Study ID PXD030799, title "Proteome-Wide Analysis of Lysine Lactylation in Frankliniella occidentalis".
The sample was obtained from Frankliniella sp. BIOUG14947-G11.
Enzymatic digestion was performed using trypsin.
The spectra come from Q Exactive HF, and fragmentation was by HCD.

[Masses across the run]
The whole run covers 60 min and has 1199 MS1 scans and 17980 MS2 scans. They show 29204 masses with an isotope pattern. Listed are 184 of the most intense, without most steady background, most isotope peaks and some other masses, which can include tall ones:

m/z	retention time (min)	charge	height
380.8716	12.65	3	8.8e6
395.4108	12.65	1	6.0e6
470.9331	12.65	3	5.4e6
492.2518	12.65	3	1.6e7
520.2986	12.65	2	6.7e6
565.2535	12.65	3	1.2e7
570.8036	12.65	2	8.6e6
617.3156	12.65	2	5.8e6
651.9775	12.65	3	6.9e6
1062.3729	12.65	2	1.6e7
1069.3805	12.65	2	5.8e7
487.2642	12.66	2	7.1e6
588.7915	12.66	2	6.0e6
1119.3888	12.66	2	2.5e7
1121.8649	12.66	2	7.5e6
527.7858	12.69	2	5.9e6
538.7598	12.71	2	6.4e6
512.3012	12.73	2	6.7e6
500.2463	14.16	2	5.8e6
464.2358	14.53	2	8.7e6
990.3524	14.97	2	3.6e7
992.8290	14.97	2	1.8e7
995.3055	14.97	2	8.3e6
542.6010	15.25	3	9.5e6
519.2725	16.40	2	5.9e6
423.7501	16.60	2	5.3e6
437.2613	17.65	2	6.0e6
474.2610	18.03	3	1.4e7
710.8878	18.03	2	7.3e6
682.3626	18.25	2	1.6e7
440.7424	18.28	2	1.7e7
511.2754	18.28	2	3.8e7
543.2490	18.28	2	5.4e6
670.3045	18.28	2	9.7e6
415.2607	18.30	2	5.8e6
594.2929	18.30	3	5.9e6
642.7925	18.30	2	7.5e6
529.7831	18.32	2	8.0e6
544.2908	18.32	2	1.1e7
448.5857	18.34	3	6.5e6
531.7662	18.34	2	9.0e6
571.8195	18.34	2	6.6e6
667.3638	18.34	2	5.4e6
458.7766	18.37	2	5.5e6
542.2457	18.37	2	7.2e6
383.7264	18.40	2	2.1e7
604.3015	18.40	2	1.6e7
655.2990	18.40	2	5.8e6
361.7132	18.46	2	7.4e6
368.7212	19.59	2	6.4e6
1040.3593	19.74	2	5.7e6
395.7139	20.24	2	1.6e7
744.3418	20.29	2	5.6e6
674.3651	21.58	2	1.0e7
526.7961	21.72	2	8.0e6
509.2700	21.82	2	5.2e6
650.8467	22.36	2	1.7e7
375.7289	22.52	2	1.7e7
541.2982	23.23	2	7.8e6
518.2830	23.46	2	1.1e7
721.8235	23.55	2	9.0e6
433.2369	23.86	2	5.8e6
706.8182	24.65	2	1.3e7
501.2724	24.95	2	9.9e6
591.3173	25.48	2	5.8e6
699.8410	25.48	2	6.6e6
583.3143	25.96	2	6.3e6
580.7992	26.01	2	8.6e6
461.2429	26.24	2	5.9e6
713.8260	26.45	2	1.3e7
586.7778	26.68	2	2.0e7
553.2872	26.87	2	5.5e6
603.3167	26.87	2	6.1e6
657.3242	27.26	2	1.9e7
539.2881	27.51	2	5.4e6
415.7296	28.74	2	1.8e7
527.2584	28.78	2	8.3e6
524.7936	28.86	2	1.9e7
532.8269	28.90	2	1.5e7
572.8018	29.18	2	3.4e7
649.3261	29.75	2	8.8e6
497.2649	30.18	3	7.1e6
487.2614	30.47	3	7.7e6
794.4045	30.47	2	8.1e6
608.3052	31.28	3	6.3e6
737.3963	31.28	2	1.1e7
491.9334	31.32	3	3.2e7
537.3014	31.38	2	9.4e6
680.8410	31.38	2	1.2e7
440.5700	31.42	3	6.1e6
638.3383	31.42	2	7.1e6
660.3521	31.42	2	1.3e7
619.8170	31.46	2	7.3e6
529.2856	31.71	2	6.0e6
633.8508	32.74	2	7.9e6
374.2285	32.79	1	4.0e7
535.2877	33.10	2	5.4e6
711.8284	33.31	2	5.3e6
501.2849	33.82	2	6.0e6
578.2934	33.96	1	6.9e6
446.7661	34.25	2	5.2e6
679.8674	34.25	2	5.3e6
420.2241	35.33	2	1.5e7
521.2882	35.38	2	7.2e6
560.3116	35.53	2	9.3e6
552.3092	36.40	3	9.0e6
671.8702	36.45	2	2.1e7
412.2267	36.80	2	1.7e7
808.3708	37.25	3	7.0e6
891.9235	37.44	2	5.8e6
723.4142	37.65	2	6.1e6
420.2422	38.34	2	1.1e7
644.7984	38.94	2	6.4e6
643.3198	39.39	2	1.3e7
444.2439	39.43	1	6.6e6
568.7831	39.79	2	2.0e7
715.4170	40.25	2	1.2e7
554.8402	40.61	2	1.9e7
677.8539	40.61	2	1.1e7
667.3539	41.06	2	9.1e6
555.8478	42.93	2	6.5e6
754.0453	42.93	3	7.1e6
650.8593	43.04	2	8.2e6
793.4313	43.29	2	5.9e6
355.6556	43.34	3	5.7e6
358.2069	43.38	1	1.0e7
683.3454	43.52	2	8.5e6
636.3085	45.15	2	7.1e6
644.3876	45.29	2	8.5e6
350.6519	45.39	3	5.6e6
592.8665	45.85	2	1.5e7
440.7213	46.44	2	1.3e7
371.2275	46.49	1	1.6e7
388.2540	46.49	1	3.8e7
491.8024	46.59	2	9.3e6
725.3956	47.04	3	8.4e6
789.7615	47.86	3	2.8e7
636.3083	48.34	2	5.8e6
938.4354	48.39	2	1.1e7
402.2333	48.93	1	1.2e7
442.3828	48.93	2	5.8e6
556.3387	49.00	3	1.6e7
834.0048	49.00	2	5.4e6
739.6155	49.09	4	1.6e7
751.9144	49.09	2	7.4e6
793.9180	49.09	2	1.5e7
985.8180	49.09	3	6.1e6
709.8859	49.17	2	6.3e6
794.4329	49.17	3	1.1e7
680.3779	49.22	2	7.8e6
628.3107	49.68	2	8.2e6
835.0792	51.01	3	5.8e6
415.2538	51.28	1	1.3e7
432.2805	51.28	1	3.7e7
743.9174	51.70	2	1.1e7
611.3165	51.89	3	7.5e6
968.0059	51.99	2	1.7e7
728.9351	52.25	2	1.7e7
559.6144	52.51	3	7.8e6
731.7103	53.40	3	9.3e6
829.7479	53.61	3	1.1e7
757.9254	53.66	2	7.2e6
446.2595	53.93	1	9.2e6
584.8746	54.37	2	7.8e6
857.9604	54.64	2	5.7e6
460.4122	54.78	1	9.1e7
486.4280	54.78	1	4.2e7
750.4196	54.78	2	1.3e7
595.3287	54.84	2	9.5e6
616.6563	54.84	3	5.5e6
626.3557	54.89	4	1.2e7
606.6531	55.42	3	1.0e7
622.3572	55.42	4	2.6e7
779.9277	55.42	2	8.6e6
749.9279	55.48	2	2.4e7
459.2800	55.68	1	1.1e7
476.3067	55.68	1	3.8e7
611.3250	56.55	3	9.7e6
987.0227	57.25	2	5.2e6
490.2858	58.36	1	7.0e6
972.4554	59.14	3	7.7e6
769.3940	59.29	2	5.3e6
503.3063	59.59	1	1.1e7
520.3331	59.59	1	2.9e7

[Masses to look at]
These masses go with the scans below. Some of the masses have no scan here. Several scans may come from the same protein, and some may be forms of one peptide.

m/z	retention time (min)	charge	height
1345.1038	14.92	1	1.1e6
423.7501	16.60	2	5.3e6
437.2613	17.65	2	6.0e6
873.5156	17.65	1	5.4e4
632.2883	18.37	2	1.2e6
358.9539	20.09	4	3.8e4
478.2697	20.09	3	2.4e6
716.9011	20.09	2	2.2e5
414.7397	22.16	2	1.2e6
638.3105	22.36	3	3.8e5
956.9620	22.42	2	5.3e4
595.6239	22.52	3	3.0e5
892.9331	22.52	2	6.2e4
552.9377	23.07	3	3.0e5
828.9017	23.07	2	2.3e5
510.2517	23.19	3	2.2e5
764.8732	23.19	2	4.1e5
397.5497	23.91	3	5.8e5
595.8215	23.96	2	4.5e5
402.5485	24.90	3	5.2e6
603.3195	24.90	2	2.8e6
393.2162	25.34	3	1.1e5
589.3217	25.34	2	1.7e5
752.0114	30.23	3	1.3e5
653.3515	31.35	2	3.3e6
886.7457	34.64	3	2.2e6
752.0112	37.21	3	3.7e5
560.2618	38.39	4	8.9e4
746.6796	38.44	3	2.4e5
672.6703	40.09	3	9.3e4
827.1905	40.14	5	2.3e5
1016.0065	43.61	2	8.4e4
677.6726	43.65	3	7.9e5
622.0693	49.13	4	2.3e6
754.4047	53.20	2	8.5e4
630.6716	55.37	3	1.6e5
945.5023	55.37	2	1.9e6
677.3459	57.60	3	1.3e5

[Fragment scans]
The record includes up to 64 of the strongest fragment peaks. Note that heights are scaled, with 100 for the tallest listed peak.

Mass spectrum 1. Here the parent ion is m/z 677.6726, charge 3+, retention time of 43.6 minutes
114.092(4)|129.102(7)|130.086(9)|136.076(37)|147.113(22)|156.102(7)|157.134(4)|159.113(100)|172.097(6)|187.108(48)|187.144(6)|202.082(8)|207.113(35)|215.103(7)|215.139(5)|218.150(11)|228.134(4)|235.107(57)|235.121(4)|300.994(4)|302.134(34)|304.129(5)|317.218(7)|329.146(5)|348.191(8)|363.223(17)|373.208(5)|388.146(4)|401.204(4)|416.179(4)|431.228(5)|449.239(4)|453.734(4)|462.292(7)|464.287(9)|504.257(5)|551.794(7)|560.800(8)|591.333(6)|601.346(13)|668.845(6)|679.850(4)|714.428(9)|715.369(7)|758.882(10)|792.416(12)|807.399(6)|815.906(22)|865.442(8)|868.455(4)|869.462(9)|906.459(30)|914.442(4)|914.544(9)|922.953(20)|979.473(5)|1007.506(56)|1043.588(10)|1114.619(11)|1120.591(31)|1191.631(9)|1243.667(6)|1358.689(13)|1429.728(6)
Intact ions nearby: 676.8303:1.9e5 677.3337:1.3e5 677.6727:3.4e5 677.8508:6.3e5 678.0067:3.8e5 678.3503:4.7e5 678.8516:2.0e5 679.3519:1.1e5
Likeliest peptide: SVDVNSADEAEK(lac)IHFVAK
Match confidence: probable, 90%
Source protein: Allergen Cr-PI-like (LOC113214392, A0A6J1TCU3, Frankliniella occidentalis)
Fragment assignments: 147.11 y1; 218.15 y2; 317.22 y3; 159.11 y3++; 464.29 y4; 601.35 y5; 714.43 y6; 914.54 y7; 1043.59 y8; 1114.62 y9; 1243.67 y10; 1358.69 y11; 679.85 y11++; 1429.73 y12; 715.37 y12++; 758.88 y13++; 815.91 y14++; 865.44 y15++; 922.95 y16++; 187.11 b2; 302.13 b3; 401.20 b4; 129.10 y1-H2O; 130.09 y1-NH3; 807.40 y14-NH3++; 914.44 y16-NH3++; 373.21 a4; 202.08 internal-NS; 215.10 internal-VD; 329.15 internal-DVN; 388.15 internal-NSAD; 416.18 internal-DVNS

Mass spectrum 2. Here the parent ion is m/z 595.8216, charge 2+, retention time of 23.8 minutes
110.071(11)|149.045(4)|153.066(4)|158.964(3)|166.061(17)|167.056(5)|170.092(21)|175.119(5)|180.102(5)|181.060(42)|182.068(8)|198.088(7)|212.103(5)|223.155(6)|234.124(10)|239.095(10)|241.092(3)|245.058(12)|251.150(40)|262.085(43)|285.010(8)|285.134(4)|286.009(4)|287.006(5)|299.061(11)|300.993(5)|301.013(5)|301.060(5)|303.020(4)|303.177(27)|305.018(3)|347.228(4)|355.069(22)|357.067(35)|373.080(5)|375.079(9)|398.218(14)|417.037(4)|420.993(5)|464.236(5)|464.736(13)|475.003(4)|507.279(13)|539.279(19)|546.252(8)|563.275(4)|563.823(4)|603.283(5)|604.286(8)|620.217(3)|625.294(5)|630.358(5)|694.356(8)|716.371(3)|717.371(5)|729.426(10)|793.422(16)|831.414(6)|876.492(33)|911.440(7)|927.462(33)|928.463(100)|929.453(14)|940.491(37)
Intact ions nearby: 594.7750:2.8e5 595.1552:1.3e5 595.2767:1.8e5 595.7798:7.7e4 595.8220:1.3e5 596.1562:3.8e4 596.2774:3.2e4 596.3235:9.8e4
Likeliest peptide: IHFVAK(lac)TM(ox)R
Match confidence: probable, 90%
Source protein: Allergen Cr-PI-like (LOC113214392, A0A6J1TCU3, Frankliniella occidentalis)
Fragment assignments: 175.12 y1; 694.36 y5; 793.42 y6; 940.49 y7; 539.28 y8++; 251.15 b2; 398.22 b3; 630.36 y5-CH4SO; 729.43 y6-CH4SO; 876.49 y7-CH4SO; 507.28 y8-CH4SO++; 223.16 a2; 563.82 precursor-CH4SO++; 110.07 imm(H)

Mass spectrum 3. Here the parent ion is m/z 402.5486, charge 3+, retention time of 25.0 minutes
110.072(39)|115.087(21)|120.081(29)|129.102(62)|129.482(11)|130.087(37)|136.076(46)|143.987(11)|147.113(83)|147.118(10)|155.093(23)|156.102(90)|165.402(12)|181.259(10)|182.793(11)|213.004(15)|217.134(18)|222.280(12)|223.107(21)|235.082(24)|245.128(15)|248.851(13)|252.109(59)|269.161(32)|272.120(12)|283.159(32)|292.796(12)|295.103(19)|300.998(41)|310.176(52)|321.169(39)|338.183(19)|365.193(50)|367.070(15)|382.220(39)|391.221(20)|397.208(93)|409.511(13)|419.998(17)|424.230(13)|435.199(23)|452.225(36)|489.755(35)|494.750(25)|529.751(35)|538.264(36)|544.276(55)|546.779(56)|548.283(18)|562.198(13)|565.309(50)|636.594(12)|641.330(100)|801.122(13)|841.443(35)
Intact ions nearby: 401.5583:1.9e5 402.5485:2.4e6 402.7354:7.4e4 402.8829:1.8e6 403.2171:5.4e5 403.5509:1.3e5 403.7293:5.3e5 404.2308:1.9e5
Likeliest peptide: LNHK(lac)PFSYK
Match confidence: probable, 90%
Source protein: Allergen Cr-PI-like (LOC113214392, A0A6J1TCU3, Frankliniella occidentalis)
Fragment assignments: 147.11 y1; 310.18 y2; 397.21 y3; 544.28 y4; 641.33 y5; 321.17 y5++; 841.44 y6; 489.76 y7++; 546.78 y8++; 365.19 b3; 565.31 b4; 283.16 b4++; 129.10 y1-H2O; 130.09 y1-NH3; 538.26 y8-NH3++; 548.28 b4-NH3; 217.13 internal-PF-CO; 245.13 internal-PF; 252.11 internal-NH; 338.18 internal-HK(lac); 452.23 internal-NHK(lac); 110.07 imm(H); 120.08 imm(F); 136.08 imm(Y)

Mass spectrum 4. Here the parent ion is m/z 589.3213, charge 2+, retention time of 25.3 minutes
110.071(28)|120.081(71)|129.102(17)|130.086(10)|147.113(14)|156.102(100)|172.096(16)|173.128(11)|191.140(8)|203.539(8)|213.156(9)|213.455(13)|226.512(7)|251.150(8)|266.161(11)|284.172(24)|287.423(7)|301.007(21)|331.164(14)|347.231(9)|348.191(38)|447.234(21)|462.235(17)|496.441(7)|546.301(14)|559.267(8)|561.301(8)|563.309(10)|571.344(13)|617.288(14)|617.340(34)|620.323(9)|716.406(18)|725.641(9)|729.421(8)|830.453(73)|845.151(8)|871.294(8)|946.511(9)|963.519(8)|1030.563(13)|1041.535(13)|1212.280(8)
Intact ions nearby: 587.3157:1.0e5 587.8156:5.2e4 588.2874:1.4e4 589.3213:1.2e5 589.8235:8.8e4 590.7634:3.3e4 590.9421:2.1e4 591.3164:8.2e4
Likeliest peptide: FK(lac)NVAVYHK
Match confidence: probable, 90%
Source protein: Allergen Cr-PI-like (LOC113214392, A0A6J1TCU3, Frankliniella occidentalis)
Fragment assignments: 147.11 y1; 284.17 y2; 447.23 y3; 546.30 y4; 617.34 y5; 716.41 y6; 830.45 y7; 1030.56 y8; 348.19 b2; 462.24 b3; 561.30 b4; 129.10 y1-H2O; 130.09 y1-NH3; 266.16 y2-H2O; 331.16 b2-NH3; 110.07 imm(H); 120.08 imm(F)

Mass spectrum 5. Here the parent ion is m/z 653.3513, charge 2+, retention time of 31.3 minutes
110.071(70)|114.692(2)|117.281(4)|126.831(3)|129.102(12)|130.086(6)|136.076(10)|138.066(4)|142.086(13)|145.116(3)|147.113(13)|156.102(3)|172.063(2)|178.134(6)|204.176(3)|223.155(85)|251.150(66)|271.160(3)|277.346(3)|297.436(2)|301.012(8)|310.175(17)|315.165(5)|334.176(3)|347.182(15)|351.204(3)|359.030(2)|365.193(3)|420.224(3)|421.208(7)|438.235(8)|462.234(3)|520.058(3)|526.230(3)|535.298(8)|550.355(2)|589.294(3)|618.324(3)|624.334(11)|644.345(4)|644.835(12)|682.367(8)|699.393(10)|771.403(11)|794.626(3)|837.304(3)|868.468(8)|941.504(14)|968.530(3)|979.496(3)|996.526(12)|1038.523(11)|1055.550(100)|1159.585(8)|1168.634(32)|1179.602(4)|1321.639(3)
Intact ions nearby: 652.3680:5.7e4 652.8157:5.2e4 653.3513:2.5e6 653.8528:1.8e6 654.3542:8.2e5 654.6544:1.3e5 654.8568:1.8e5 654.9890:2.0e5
Likeliest peptide: HINGLFK(cm)QYK
Match confidence: likely, 75%
Other contenders: something unlisted - unlikely, 25%
Source protein: Allergen Cr-PI-like (LOC113214392, A0A6J1TCU3, Frankliniella occidentalis), if the peptide is right
Fragment assignments: 147.11 y1; 310.18 y2; 438.24 y3; 624.33 y4; 771.40 y5; 941.50 y7; 1055.55 y8; 1168.63 y9; 251.15 b2; 365.19 b3; 535.30 b5; 682.37 b6; 868.47 b7; 996.53 b8; 1159.59 b9; 129.10 y1-H2O; 130.09 y1-NH3; 420.22 y3-H2O; 421.21 y3-NH3; 1038.52 y8-NH3; 347.18 b3-H2O; 979.50 b8-NH3; 223.16 a2; 968.53 a8; 644.35 precursor-H2O++; 644.84 precursor-NH3++; 315.17 internal-K(cm)Q; 334.18 internal-FK(cm); 462.23 internal-FK(cm)Q; 110.07 imm(H); 136.08 imm(Y)

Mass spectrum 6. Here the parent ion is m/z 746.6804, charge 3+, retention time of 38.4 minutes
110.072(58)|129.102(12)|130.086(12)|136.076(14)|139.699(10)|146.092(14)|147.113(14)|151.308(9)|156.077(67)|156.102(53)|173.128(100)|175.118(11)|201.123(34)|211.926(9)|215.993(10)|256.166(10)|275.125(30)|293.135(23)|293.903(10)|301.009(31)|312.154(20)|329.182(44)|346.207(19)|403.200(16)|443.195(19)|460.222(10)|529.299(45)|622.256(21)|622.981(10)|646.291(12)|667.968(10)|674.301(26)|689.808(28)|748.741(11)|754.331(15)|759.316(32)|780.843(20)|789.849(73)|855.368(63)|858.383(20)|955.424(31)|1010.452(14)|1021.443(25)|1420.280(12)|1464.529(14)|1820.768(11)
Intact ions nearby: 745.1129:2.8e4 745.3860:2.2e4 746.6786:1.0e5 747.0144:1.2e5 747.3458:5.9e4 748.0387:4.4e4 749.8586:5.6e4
Likeliest peptide: SLQK(lac)MAESGNVYVHDVDHH
Match confidence: probable, 90%
Source protein: Allergen Cr-PI-like (LOC113214392, A0A6J1TCU3, Frankliniella occidentalis)
Fragment assignments: 156.08 y1; 293.14 y2; 622.26 y5; 759.32 y6; 858.38 y7; 1021.44 y8; 646.29 y11++; 689.81 y12++; 754.33 y13++; 789.85 y14++; 855.37 y15++; 955.42 y16++; 201.12 b2; 329.18 b3; 529.30 b4; 275.13 y2-H2O; 780.84 y14-H2O++; 1010.45 y17-H2O++; 312.15 b3-NH3; 173.13 a2; 403.20 internal-K(lac)MA; 460.22 internal-QK(lac)M; 110.07 imm(H); 136.08 imm(Y)

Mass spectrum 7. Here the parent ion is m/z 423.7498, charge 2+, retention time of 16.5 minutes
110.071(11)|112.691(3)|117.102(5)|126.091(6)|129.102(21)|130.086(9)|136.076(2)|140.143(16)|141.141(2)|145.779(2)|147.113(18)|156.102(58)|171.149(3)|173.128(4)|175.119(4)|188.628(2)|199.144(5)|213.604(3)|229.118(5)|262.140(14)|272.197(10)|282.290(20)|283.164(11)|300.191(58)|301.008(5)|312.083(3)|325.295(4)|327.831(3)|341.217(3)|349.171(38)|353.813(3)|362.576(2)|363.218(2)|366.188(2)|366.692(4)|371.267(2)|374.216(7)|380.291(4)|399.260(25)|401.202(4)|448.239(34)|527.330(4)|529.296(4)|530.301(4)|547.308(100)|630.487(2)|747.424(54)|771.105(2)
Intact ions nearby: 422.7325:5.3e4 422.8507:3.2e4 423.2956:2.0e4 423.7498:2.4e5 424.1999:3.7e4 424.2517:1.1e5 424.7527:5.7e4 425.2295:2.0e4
Likeliest peptide: VK(lac)VVSDK
Match confidence: likely, 75%
Other contenders: something unlisted - unlikely, 25%
Source protein: Allergen Cr-PI-like (LOC113214392, A0A6J1TCU3, Frankliniella occidentalis), if the peptide is right
Fragment assignments: 147.11 y1; 262.14 y2; 349.17 y3; 448.24 y4; 547.31 y5; 747.42 y6; 374.22 y6++; 300.19 b2; 399.26 b3; 129.10 y1-H2O; 130.09 y1-NH3; 529.30 y5-H2O; 283.16 b2-NH3; 272.20 a2; 371.27 a3; 171.15 internal-VV-CO; 199.14 internal-VV; 401.20 internal-VVSD

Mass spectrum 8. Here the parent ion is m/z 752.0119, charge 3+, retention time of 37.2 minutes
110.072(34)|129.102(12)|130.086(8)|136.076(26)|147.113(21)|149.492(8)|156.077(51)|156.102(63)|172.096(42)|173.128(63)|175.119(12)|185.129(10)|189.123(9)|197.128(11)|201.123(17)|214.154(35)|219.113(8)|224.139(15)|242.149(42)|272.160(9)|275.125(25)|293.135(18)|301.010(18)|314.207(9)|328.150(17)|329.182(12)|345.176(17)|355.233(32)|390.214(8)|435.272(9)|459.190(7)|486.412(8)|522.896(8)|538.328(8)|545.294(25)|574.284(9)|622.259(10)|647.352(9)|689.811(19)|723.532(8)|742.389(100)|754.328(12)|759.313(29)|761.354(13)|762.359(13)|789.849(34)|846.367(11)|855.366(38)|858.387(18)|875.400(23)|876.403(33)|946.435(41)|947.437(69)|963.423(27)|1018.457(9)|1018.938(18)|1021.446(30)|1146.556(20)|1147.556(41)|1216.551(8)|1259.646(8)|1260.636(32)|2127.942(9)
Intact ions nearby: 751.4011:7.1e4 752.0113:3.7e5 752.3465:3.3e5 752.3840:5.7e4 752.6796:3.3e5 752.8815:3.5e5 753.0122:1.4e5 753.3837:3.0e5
Against scan 6, this peptide measures about 15.99 Da heavier. Shared peaks include scan 6's y2, y5, y6, y7, y8, y12++, y13++ and y14++. Shifted by that mass, divided by the ion's charge: scan 6's y16++ to 963.42.
Likeliest peptide: SLQK(lac)M(ox)AESGNVYVHDVDHH
Match confidence: probable, 90%
Source protein: Allergen Cr-PI-like (LOC113214392, A0A6J1TCU3, Frankliniella occidentalis)
Fragment assignments: 156.08 y1; 293.14 y2; 622.26 y5; 759.31 y6; 858.39 y7; 1021.45 y8; 689.81 y12++; 754.33 y13++; 789.85 y14++; 963.42 y16++; 201.12 b2; 329.18 b3; 876.40 b7; 275.13 y2-H2O; 1018.46 y17-H2O++; 1018.94 y17-NH3++; 1216.55 b11-NH3; 173.13 a2; 110.07 imm(H); 136.08 imm(Y)

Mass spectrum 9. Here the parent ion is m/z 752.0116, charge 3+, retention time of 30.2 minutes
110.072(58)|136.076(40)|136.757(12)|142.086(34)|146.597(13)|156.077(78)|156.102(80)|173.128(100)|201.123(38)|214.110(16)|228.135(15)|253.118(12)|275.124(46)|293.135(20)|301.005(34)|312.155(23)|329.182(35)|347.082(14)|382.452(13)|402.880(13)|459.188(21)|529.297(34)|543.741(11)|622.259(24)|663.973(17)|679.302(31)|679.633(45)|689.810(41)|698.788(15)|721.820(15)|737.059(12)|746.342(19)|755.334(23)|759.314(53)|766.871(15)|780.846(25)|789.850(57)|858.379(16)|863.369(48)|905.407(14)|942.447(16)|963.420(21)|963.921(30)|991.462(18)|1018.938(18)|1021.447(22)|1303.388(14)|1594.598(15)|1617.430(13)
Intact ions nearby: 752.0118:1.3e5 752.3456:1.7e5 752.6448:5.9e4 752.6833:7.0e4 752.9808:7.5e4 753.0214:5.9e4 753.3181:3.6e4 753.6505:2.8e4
The same precursor as scan 8, but 7 min earlier. Recurring here: that scan's y2, y5, y6, y7, y8, y12++, y14++ and y16++.
Likeliest peptide: SLQK(lac)M(ox)AESGNVYVHDVDHH
Match confidence: probable, 90%
Source protein: Allergen Cr-PI-like (LOC113214392, A0A6J1TCU3, Frankliniella occidentalis)
Fragment assignments: 156.08 y1; 293.14 y2; 622.26 y5; 759.31 y6; 858.38 y7; 1021.45 y8; 689.81 y12++; 789.85 y14++; 863.37 y15++; 963.42 y16++; 201.12 b2; 329.18 b3; 529.30 b4; 275.12 y2-H2O; 780.85 y14-H2O++; 1018.94 y17-NH3++; 312.16 b3-NH3; 173.13 a2; 746.34 precursor-NH3+++; 110.07 imm(H); 136.08 imm(Y); 963.92 y16++ M+1

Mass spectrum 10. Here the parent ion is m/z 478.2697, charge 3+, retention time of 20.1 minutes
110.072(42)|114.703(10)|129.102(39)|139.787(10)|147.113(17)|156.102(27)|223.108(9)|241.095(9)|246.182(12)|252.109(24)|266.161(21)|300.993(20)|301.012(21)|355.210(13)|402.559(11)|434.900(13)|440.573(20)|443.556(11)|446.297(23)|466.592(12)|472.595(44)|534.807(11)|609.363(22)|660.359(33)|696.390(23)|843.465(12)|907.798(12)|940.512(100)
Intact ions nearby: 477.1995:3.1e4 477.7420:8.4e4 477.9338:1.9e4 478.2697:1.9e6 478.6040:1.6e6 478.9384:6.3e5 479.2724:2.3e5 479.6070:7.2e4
Likeliest peptide: LNHKPFSYK(lac)VK
Match confidence: probable, 90%
Source protein: Allergen Cr-PI-like (LOC113214392, A0A6J1TCU3, Frankliniella occidentalis)
Fragment assignments: 147.11 y1; 246.18 y2; 446.30 y3; 609.36 y4; 696.39 y5; 843.47 y6; 940.51 y7; 534.81 y8++; 402.56 y9+++; 660.36 y10++; 440.57 y10+++; 129.10 y1-H2O; 472.60 precursor-NH3+++; 252.11 internal-NH; 266.16 internal-HK; 110.07 imm(H)

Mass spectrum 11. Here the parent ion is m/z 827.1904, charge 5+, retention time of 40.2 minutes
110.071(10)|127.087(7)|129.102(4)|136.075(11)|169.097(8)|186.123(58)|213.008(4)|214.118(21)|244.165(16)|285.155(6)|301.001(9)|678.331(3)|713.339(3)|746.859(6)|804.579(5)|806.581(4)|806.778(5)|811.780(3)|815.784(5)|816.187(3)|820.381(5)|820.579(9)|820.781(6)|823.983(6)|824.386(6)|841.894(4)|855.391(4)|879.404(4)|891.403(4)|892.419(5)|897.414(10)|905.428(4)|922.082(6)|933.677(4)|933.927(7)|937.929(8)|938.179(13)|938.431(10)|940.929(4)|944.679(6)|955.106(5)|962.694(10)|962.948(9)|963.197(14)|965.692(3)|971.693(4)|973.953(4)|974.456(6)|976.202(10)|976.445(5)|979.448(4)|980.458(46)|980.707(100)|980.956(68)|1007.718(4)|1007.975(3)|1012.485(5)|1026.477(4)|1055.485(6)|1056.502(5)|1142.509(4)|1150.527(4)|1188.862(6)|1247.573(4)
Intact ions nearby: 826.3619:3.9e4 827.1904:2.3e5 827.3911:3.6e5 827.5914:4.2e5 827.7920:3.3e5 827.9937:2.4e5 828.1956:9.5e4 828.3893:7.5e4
Likeliest peptide: NVAVYHK(lac)DSTVSHQQQQQYYYQHAEVANDFDHLP
Match confidence: unlikely, 30%
Other contenders: something unlisted - likely, 70%
Source protein: Allergen Cr-PI-like (LOC113214392, A0A6J1TCU3, Frankliniella occidentalis), if the peptide is right
Fragment assignments: 746.86 y13++; 1055.49 y17++; 1247.57 y20++; 214.12 b2; 285.16 b3; 678.33 b12-H2O++; 186.12 a2; 110.07 imm(H); 136.08 imm(Y)

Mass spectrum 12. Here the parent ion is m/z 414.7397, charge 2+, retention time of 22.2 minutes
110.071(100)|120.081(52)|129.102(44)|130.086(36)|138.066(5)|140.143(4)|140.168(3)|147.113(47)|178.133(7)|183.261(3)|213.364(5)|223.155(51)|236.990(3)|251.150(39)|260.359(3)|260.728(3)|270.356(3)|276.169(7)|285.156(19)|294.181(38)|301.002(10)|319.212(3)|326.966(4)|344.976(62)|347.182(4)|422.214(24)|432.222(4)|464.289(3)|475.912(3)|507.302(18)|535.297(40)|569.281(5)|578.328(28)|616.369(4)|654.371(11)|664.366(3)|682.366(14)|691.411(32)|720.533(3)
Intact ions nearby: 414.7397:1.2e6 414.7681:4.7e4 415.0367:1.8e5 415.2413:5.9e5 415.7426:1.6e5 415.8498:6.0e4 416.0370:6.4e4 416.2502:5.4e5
Likeliest peptide: HINGLFK
Match confidence: confident, 99%
Source protein: Allergen Cr-PI-like (LOC113214392, A0A6J1TCU3, Frankliniella occidentalis)
Fragment assignments: 147.11 y1; 294.18 y2; 464.29 y4; 578.33 y5; 691.41 y6; 251.15 b2; 422.21 b4; 535.30 b5; 682.37 b6; 129.10 y1-H2O; 130.09 y1-NH3; 276.17 y2-H2O; 347.18 b3-H2O; 223.16 a2; 507.30 a5; 654.37 a6; 285.16 internal-ING; 432.22 internal-NGLF; 110.07 imm(H); 120.08 imm(F)

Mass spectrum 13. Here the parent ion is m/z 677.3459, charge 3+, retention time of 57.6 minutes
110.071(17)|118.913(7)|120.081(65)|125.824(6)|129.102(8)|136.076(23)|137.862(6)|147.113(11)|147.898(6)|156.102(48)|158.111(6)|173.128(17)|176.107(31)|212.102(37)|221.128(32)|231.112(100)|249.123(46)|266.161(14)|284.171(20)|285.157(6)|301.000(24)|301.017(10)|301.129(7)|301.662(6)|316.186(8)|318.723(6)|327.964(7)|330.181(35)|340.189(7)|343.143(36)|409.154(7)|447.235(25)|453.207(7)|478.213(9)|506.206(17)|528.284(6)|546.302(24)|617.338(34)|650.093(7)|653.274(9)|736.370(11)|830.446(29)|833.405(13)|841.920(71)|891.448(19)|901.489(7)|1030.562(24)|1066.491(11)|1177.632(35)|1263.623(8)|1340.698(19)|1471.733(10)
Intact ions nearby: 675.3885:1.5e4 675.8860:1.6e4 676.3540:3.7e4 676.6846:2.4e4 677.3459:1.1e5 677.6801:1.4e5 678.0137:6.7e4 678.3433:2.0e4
Relative to scan 4, this peptide measures about 852.39 Da heavier. The peaks in common include scan 4's y1, y2, y3, y4, y5, y7 and y8.
Likeliest peptide: FTVPNMYFK(lac)NVAVYHK
Match confidence: probable, 90%
Source protein: Allergen Cr-PI-like (LOC113214392, A0A6J1TCU3, Frankliniella occidentalis)
Fragment assignments: 147.11 y1; 284.17 y2; 447.24 y3; 546.30 y4; 617.34 y5; 830.45 y7; 1030.56 y8; 1177.63 y9; 1340.70 y10; 1471.73 y11; 736.37 y11++; 841.92 y13++; 891.45 y14++; 249.12 b2; 129.10 y1-H2O; 266.16 y2-H2O; 833.41 y13-NH3++; 231.11 b2-H2O; 330.18 b3-H2O; 221.13 a2; 212.10 internal-PN; 285.16 internal-NVA; 301.13 internal-YH; 343.14 internal-PNM; 409.15 internal-NMY; 506.21 internal-PNMY; 653.27 internal-PNMYF; 110.07 imm(H); 120.08 imm(F); 136.08 imm(Y)

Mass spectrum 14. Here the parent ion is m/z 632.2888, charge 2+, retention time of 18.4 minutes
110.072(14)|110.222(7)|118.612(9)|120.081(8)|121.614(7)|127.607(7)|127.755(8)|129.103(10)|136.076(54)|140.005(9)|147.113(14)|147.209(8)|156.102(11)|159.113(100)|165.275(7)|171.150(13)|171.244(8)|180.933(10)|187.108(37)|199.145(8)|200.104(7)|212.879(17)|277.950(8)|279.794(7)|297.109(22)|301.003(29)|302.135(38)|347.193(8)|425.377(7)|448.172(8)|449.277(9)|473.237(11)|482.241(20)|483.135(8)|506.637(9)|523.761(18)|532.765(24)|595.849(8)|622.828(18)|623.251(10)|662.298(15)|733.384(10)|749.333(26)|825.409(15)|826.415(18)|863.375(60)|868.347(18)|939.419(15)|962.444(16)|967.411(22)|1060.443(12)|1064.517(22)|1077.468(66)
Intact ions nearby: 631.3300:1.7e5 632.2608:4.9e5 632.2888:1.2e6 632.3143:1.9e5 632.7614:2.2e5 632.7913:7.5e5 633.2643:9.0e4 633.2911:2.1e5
Compared with scan 1, this peptide measures about 767.43 Da lighter. Shared peaks include scan 1's b2, b3 and y1. Shifted by that mass: scan 1's y9 to 347.19 (y3 here), y12 to 662.30 (y6 here).
Likeliest peptide: SVDVNSADEAEK
Match confidence: confident, 99%
Source protein: Allergen Cr-PI-like (LOC113214392, A0A6J1TCU3, Frankliniella occidentalis)
Fragment assignments: 147.11 y1; 347.19 y3; 662.30 y6; 749.33 y7; 863.38 y8; 962.44 y9; 1077.47 y10; 187.11 b2; 302.14 b3; 129.10 y1-H2O; 1060.44 y10-NH3; 159.11 a2

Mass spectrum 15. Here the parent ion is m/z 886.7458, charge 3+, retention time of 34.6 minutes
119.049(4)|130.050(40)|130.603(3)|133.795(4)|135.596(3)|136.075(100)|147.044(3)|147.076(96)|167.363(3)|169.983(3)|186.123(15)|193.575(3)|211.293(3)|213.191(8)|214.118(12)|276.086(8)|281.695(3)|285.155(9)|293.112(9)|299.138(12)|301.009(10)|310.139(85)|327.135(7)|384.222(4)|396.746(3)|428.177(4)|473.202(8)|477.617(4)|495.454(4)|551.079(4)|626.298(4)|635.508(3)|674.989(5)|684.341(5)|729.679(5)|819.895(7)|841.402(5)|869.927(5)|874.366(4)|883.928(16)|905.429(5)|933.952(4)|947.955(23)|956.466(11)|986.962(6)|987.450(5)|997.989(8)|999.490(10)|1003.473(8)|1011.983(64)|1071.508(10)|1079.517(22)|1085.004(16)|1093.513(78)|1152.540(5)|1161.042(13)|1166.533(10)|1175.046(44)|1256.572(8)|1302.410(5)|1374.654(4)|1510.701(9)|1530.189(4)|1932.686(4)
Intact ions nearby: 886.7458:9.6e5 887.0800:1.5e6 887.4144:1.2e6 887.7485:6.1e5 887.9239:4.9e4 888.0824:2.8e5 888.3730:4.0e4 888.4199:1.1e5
Likeliest peptide: NVAVYHK(lac)DSTVSHQQQQQYYY
Match confidence: likely, 75%
Other contenders: NVAVYHK(lac)DSTVSHQQQQYQYY - unlikely, 15%
Source protein: Allergen Cr-PI-like (LOC113214392, A0A6J1TCU3, Frankliniella occidentalis), if the peptide is right
Fragment assignments for the leading candidate: 214.12 b2; 285.16 b3; 384.22 b4; 684.34 b6; 999.49 b8; 819.90 b14++; 883.93 b15++; 947.96 b16++; 1011.98 b17++; 327.14 y2-H2O; 1003.47 b17-NH3++; 186.12 a2; 136.08 imm(Y)

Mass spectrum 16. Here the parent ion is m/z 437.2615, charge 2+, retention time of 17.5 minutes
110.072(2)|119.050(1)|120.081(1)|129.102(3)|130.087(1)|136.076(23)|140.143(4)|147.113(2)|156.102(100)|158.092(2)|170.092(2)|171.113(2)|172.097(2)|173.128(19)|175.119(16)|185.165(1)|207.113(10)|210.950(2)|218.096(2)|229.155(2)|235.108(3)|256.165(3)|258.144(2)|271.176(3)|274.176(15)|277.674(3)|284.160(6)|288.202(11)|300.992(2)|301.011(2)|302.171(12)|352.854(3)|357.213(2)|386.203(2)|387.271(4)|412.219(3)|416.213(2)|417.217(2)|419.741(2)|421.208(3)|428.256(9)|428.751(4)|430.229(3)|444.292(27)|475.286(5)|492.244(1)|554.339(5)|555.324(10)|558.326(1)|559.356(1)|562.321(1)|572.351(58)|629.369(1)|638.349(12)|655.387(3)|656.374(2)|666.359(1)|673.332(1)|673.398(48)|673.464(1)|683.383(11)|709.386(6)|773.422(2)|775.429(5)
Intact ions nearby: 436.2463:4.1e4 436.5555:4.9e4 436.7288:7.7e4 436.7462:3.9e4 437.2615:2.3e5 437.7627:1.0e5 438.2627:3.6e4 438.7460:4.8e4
Likeliest peptide: K(lac)TQGVLR
Match confidence: probable, 90%
Source protein: Allergen Cr-PI-like (LOC113214392, A0A6J1TCU3, Frankliniella occidentalis)
Fragment assignments: 175.12 y1; 288.20 y2; 387.27 y3; 444.29 y4; 572.35 y5; 673.40 y6; 302.17 b2; 430.23 b3; 158.09 y1-NH3; 271.18 y2-NH3; 555.32 y5-NH3; 655.39 y6-H2O; 656.37 y6-NH3; 284.16 b2-H2O; 412.22 b3-H2O; 173.13 a1; 274.18 a2; 428.26 precursor-H2O++; 428.75 precursor-NH3++; 386.20 internal-TQGV

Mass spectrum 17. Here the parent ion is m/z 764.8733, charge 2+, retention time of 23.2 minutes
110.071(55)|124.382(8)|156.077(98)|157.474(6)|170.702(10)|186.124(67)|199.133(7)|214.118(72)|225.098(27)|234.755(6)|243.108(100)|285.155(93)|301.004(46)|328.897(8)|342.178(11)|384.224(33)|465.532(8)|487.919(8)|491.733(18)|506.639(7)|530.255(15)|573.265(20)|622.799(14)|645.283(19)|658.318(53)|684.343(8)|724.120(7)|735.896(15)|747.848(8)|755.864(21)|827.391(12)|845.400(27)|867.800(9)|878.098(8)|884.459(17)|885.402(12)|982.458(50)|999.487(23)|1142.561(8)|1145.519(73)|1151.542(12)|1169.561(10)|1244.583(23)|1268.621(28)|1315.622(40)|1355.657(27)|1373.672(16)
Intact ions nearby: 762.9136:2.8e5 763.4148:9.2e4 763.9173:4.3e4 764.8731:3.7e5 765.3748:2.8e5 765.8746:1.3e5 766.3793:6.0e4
Likeliest peptide: NVAVYHK(lac)DSTVSH
Match confidence: probable, 90%
Source protein: Allergen Cr-PI-like (LOC113214392, A0A6J1TCU3, Frankliniella occidentalis)
Fragment assignments: 156.08 y1; 243.11 y2; 342.18 y3; 530.26 y5; 645.28 y6; 845.40 y7; 982.46 y8; 491.73 y8++; 1145.52 y9; 573.27 y9++; 1244.58 y10; 622.80 y10++; 1315.62 y11; 658.32 y11++; 214.12 b2; 285.16 b3; 384.22 b4; 684.34 b6; 884.46 b7; 999.49 b8; 1373.67 b12; 225.10 y2-H2O; 827.39 y7-H2O; 1169.56 b10-H2O; 1268.62 b11-H2O; 1355.66 b12-H2O; 186.12 a2; 755.86 precursor-H2O++; 110.07 imm(H)

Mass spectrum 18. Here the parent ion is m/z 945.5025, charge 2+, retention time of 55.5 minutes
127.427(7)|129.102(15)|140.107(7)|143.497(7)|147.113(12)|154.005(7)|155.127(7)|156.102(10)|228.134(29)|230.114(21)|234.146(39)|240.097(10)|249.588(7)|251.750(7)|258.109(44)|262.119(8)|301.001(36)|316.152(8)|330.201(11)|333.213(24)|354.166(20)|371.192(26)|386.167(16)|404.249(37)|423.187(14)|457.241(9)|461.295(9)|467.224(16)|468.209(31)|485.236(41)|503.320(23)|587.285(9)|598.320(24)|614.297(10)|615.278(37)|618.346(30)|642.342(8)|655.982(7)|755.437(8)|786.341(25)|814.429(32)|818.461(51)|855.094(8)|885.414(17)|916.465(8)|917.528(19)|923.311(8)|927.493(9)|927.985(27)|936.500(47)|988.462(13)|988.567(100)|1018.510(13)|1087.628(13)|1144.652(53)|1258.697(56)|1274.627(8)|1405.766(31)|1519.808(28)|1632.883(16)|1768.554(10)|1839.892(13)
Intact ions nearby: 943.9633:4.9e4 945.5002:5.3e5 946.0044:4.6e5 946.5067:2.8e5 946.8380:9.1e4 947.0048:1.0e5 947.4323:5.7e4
Likeliest peptide: QELNFNGVAVK(lac)DVAVSK
Match confidence: probable, 90%
Source protein: Allergen Cr-PI-like (LOC113214392, A0A6J1TCU3, Frankliniella occidentalis)
Fragment assignments: 147.11 y1; 234.15 y2; 333.21 y3; 404.25 y4; 503.32 y5; 618.35 y6; 818.46 y7; 917.53 y8; 988.57 y9; 1087.63 y10; 1144.65 y11; 1258.70 y12; 1405.77 y13; 1519.81 y14; 1632.88 y15; 258.11 b2; 371.19 b3; 485.24 b4; 129.10 y1-H2O; 240.10 b2-H2O; 354.17 b3-NH3; 467.22 b4-H2O; 468.21 b4-NH3; 614.30 b5-H2O; 615.28 b5-NH3; 786.34 b7-NH3; 885.41 b8-NH3; 230.11 a2; 457.24 a4; 936.50 precursor-H2O++; 228.13 internal-LN; 262.12 internal-NF; 316.15 internal-K(lac)D

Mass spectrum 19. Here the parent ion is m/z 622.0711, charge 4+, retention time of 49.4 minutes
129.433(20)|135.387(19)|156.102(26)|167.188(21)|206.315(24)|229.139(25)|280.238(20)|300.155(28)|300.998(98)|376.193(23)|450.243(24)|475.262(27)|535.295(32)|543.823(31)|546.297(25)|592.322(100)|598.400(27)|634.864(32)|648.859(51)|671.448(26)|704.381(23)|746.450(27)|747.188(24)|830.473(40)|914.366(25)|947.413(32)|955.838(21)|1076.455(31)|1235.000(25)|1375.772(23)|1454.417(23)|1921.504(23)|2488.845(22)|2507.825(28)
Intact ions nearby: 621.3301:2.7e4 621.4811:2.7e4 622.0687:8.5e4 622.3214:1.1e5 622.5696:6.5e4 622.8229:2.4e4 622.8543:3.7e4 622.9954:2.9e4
Likeliest peptide: NHIHGINILGNIIEGNDDAVNSR
Match confidence: probable, 90%
Source protein: Allergen Cr-PI-like (LOC113214392, A0A6J1TCU3, Frankliniella occidentalis)
Fragment assignments: 376.19 y3; 475.26 y4; 546.30 y5; 947.41 y9; 1076.46 y10; 450.24 b8++; 535.30 b10++; 592.32 b11++; 648.86 b12++; 300.16 internal-IEG

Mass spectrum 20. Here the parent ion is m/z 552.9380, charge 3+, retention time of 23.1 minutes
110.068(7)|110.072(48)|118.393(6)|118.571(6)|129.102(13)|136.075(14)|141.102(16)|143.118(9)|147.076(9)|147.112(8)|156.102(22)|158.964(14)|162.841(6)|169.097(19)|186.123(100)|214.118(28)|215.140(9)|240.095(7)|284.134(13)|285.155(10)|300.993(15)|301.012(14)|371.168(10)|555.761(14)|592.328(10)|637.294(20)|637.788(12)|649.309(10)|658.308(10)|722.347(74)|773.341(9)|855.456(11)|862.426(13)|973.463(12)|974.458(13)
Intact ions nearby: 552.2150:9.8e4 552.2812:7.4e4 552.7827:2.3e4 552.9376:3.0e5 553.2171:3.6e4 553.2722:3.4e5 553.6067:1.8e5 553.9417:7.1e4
Against scan 17, this peptide measures about 128.06 Da heavier. Recurring here: scan 17's b2 and b3. Moved by the same mass: that scan's y1 to 284.13 (y2 here), y2 to 371.17 (y3 here), y5 to 658.31 (y6 here), y6 to 773.34 (y7 here), y7 to 973.46 (y8 here).
Likeliest peptide: NVAVYHK(lac)DSTVSHQ
Match confidence: probable, 90%
Source protein: Allergen Cr-PI-like (LOC113214392, A0A6J1TCU3, Frankliniella occidentalis)
Fragment assignments: 147.08 y1; 284.13 y2; 371.17 y3; 658.31 y6; 773.34 y7; 973.46 y8; 555.76 y9++; 637.29 y10++; 722.35 y12++; 214.12 b2; 285.16 b3; 186.12 a2; 110.07 imm(H); 136.08 imm(Y); 974.46 y8 M+1

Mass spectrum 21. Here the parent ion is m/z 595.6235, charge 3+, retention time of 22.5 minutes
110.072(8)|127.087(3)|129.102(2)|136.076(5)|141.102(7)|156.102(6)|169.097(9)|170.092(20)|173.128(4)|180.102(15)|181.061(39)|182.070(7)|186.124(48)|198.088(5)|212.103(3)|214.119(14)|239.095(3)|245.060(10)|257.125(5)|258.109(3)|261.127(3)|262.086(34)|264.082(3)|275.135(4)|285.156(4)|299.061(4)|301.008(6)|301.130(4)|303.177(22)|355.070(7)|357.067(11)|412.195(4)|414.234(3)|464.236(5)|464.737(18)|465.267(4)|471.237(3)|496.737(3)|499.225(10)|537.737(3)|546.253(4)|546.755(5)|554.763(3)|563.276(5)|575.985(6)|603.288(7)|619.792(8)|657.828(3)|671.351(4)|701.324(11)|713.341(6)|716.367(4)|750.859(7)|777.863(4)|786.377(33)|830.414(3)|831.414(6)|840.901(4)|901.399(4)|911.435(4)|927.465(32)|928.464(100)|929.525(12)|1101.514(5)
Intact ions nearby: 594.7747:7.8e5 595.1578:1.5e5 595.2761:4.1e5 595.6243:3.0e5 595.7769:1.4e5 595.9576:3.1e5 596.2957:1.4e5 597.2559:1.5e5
Compared with scan 20, the neutral mass is about 128.06 Da heavier. Shared peaks include scan 20's b2 and b3. Moved by the same mass: that scan's y1 to 275.14 (y2 here), y2 to 412.20 (y3 here), y3 to 499.23 (y4 here), y6 to 786.38 (y7 here), y7 to 901.40 (y8 here).
Likeliest peptide: NVAVYHK(lac)DSTVSHQQ
Match confidence: probable, 90%
Source protein: Allergen Cr-PI-like (LOC113214392, A0A6J1TCU3, Frankliniella occidentalis)
Fragment assignments: 275.14 y2; 412.20 y3; 499.23 y4; 786.38 y7; 901.40 y8; 1101.51 y9; 619.79 y10++; 701.32 y11++; 750.86 y12++; 214.12 b2; 285.16 b3; 257.13 y2-H2O; 258.11 y2-NH3; 198.09 y3-NH3++; 777.86 y13-NH3++; 186.12 a2; 471.24 internal-AVYH; 110.07 imm(H); 136.08 imm(Y)

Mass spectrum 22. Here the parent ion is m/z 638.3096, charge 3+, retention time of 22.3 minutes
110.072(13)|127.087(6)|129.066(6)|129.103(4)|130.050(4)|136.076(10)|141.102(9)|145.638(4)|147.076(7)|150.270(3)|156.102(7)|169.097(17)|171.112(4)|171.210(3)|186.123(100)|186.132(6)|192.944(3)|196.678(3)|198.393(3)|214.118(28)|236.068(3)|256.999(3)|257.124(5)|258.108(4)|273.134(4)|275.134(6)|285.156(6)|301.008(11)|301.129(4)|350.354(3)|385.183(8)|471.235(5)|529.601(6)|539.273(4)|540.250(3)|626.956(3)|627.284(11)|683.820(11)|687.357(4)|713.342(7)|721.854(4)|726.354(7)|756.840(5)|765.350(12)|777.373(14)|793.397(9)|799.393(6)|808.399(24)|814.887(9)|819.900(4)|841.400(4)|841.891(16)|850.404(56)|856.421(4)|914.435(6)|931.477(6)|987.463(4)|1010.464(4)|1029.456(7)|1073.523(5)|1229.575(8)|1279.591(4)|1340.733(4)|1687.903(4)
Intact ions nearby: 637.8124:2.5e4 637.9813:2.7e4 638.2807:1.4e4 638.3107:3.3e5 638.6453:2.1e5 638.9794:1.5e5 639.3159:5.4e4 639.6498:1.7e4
Compared with scan 21, this peptide measures about 128.06 Da heavier. The peaks in common include scan 21's b2, b3 and y2. Shifted by that mass: scan 21's y3 to 540.25 (y4 here), y4 to 627.28 (y5 here), y7 to 914.44 (y8 here), y8 to 1029.46 (y9 here), y9 to 1229.58 (y10 here).
Likeliest peptide: NVAVYHK(lac)DSTVSHQQQ
Match confidence: probable, 90%
Source protein: Allergen Cr-PI-like (LOC113214392, A0A6J1TCU3, Frankliniella occidentalis)
Fragment assignments: 147.08 y1; 275.13 y2; 540.25 y4; 627.28 y5; 726.35 y6; 914.44 y8; 1029.46 y9; 1229.58 y10; 683.82 y11++; 765.35 y12++; 814.89 y13++; 850.40 y14++; 214.12 b2; 285.16 b3; 819.90 b14++; 129.07 y1-H2O; 130.05 y1-NH3; 257.12 y2-H2O; 258.11 y2-NH3; 385.18 y3-H2O; 756.84 y12-NH3++; 841.40 y14-H2O++; 841.89 y14-NH3++; 186.12 a2; 171.11 internal-VA; 273.13 internal-YH-CO; 301.13 internal-YH; 471.24 internal-AVYH; 110.07 imm(H); 136.08 imm(Y)

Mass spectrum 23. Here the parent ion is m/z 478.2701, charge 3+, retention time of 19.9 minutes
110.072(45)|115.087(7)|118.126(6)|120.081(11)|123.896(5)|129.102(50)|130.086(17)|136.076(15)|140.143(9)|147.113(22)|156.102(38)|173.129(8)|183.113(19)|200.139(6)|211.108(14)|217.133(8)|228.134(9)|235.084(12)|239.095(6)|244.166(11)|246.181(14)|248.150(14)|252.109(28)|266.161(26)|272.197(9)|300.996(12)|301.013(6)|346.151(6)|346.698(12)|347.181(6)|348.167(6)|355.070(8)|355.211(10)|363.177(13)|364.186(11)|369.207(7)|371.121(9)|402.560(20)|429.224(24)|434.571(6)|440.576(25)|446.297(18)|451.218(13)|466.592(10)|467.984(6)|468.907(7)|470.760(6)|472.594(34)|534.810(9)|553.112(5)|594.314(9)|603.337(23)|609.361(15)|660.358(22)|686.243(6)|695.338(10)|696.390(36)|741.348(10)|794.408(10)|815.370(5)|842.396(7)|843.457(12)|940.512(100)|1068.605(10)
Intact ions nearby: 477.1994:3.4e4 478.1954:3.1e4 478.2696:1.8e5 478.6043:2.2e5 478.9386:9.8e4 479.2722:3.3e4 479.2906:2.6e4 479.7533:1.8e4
The same precursor as scan 10 and at about the same time. Recurring here: scan 10's y4, y5, y6, y7, y8++, y9+++, y10++ and y10+++.
Likeliest peptide: LNHKPFSYK(lac)VK
Match confidence: probable, 90%
Source protein: Allergen Cr-PI-like (LOC113214392, A0A6J1TCU3, Frankliniella occidentalis)
Fragment assignments: 147.11 y1; 246.18 y2; 446.30 y3; 609.36 y4; 696.39 y5; 843.46 y6; 940.51 y7; 470.76 y7++; 1068.61 y8; 534.81 y8++; 603.34 y9++; 402.56 y9+++; 660.36 y10++; 440.58 y10+++; 228.13 b2; 369.21 b6++; 594.31 b9++; 129.10 y1-H2O; 130.09 y1-NH3; 211.11 b2-NH3; 347.18 b3-H2O; 348.17 b3-NH3; 200.14 a2; 472.59 precursor-NH3+++; 252.11 internal-NH; 266.16 internal-HK; 364.19 internal-YK(lac); 451.22 internal-SYK(lac); 695.34 internal-PFSYK(lac); 794.41 internal-PFSYK(lac)V; 110.07 imm(H); 120.08 imm(F); 136.08 imm(Y)

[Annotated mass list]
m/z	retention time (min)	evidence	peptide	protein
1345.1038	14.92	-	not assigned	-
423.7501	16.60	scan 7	VK(lac)VVSDK (uncertain)	Allergen Cr-PI-like (A0A6J1TCU3), if the peptide is right
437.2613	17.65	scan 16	K(lac)TQGVLR	Allergen Cr-PI-like (A0A6J1TCU3)
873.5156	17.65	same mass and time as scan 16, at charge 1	K(lac)TQGVLR	Allergen Cr-PI-like (A0A6J1TCU3)
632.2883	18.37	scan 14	SVDVNSADEAEK	Allergen Cr-PI-like (A0A6J1TCU3)
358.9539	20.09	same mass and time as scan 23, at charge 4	LNHKPFSYK(lac)VK	Allergen Cr-PI-like (A0A6J1TCU3)
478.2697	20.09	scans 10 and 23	LNHKPFSYK(lac)VK	Allergen Cr-PI-like (A0A6J1TCU3)
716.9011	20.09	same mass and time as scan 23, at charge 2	LNHKPFSYK(lac)VK	Allergen Cr-PI-like (A0A6J1TCU3)
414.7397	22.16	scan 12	HINGLFK	Allergen Cr-PI-like (A0A6J1TCU3)
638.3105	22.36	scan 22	NVAVYHK(lac)DSTVSHQQQ	Allergen Cr-PI-like (A0A6J1TCU3)
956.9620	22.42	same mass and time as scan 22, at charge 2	NVAVYHK(lac)DSTVSHQQQ	Allergen Cr-PI-like (A0A6J1TCU3)
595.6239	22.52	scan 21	NVAVYHK(lac)DSTVSHQQ	Allergen Cr-PI-like (A0A6J1TCU3)
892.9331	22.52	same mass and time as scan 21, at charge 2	NVAVYHK(lac)DSTVSHQQ	Allergen Cr-PI-like (A0A6J1TCU3)
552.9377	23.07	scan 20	NVAVYHK(lac)DSTVSHQ	Allergen Cr-PI-like (A0A6J1TCU3)
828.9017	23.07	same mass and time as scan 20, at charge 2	NVAVYHK(lac)DSTVSHQ	Allergen Cr-PI-like (A0A6J1TCU3)
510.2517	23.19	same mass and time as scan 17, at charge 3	NVAVYHK(lac)DSTVSH	Allergen Cr-PI-like (A0A6J1TCU3)
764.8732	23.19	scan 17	NVAVYHK(lac)DSTVSH	Allergen Cr-PI-like (A0A6J1TCU3)
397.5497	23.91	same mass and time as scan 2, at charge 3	IHFVAK(lac)TM(ox)R	Allergen Cr-PI-like (A0A6J1TCU3)
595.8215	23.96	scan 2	IHFVAK(lac)TM(ox)R	Allergen Cr-PI-like (A0A6J1TCU3)
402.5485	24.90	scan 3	LNHK(lac)PFSYK	Allergen Cr-PI-like (A0A6J1TCU3)
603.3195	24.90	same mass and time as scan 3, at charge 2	LNHK(lac)PFSYK	Allergen Cr-PI-like (A0A6J1TCU3)
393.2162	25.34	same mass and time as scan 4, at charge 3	FK(lac)NVAVYHK	Allergen Cr-PI-like (A0A6J1TCU3)
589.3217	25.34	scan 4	FK(lac)NVAVYHK	Allergen Cr-PI-like (A0A6J1TCU3)
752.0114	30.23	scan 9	SLQK(lac)M(ox)AESGNVYVHDVDHH	Allergen Cr-PI-like (A0A6J1TCU3)
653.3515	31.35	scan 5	HINGLFK(cm)QYK (uncertain)	Allergen Cr-PI-like (A0A6J1TCU3), if the peptide is right
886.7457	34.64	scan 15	NVAVYHK(lac)DSTVSHQQQQQYYY (uncertain)	Allergen Cr-PI-like (A0A6J1TCU3), if the peptide is right
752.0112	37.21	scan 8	SLQK(lac)M(ox)AESGNVYVHDVDHH	Allergen Cr-PI-like (A0A6J1TCU3)
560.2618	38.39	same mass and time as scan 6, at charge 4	SLQK(lac)MAESGNVYVHDVDHH	Allergen Cr-PI-like (A0A6J1TCU3)
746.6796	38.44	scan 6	SLQK(lac)MAESGNVYVHDVDHH	Allergen Cr-PI-like (A0A6J1TCU3)
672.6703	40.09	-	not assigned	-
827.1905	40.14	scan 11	NVAVYHK(lac)DSTVSHQQQQQYYYQHAEVANDFDHLP (only a guess)	Allergen Cr-PI-like (A0A6J1TCU3), if the peptide is right
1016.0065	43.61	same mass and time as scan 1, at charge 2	SVDVNSADEAEK(lac)IHFVAK	Allergen Cr-PI-like (A0A6J1TCU3)
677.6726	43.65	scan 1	SVDVNSADEAEK(lac)IHFVAK	Allergen Cr-PI-like (A0A6J1TCU3)
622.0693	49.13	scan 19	NHIHGINILGNIIEGNDDAVNSR	Allergen Cr-PI-like (A0A6J1TCU3)
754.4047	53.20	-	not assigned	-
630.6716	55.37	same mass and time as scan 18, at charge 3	QELNFNGVAVK(lac)DVAVSK	Allergen Cr-PI-like (A0A6J1TCU3)
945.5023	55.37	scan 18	QELNFNGVAVK(lac)DVAVSK	Allergen Cr-PI-like (A0A6J1TCU3)
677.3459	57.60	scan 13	FTVPNMYFK(lac)NVAVYHK	Allergen Cr-PI-like (A0A6J1TCU3)

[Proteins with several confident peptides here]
- Scans 1, 2, 3, 4, 6, 8, 9, 10, 12, 13, 14, 16, 17, 18, 19, 20, 21, 22 and 23: 16 peptides of Allergen Cr-PI-like (LOC113214392, A0A6J1TCU3, Frankliniella occidentalis). These scans cover residues 350-372, 420-426, 438-454, 469-500, 506-512, 586-604 and 686-710 of its 747 residues. Scans 5, 7, 11 and 15 may belong here too.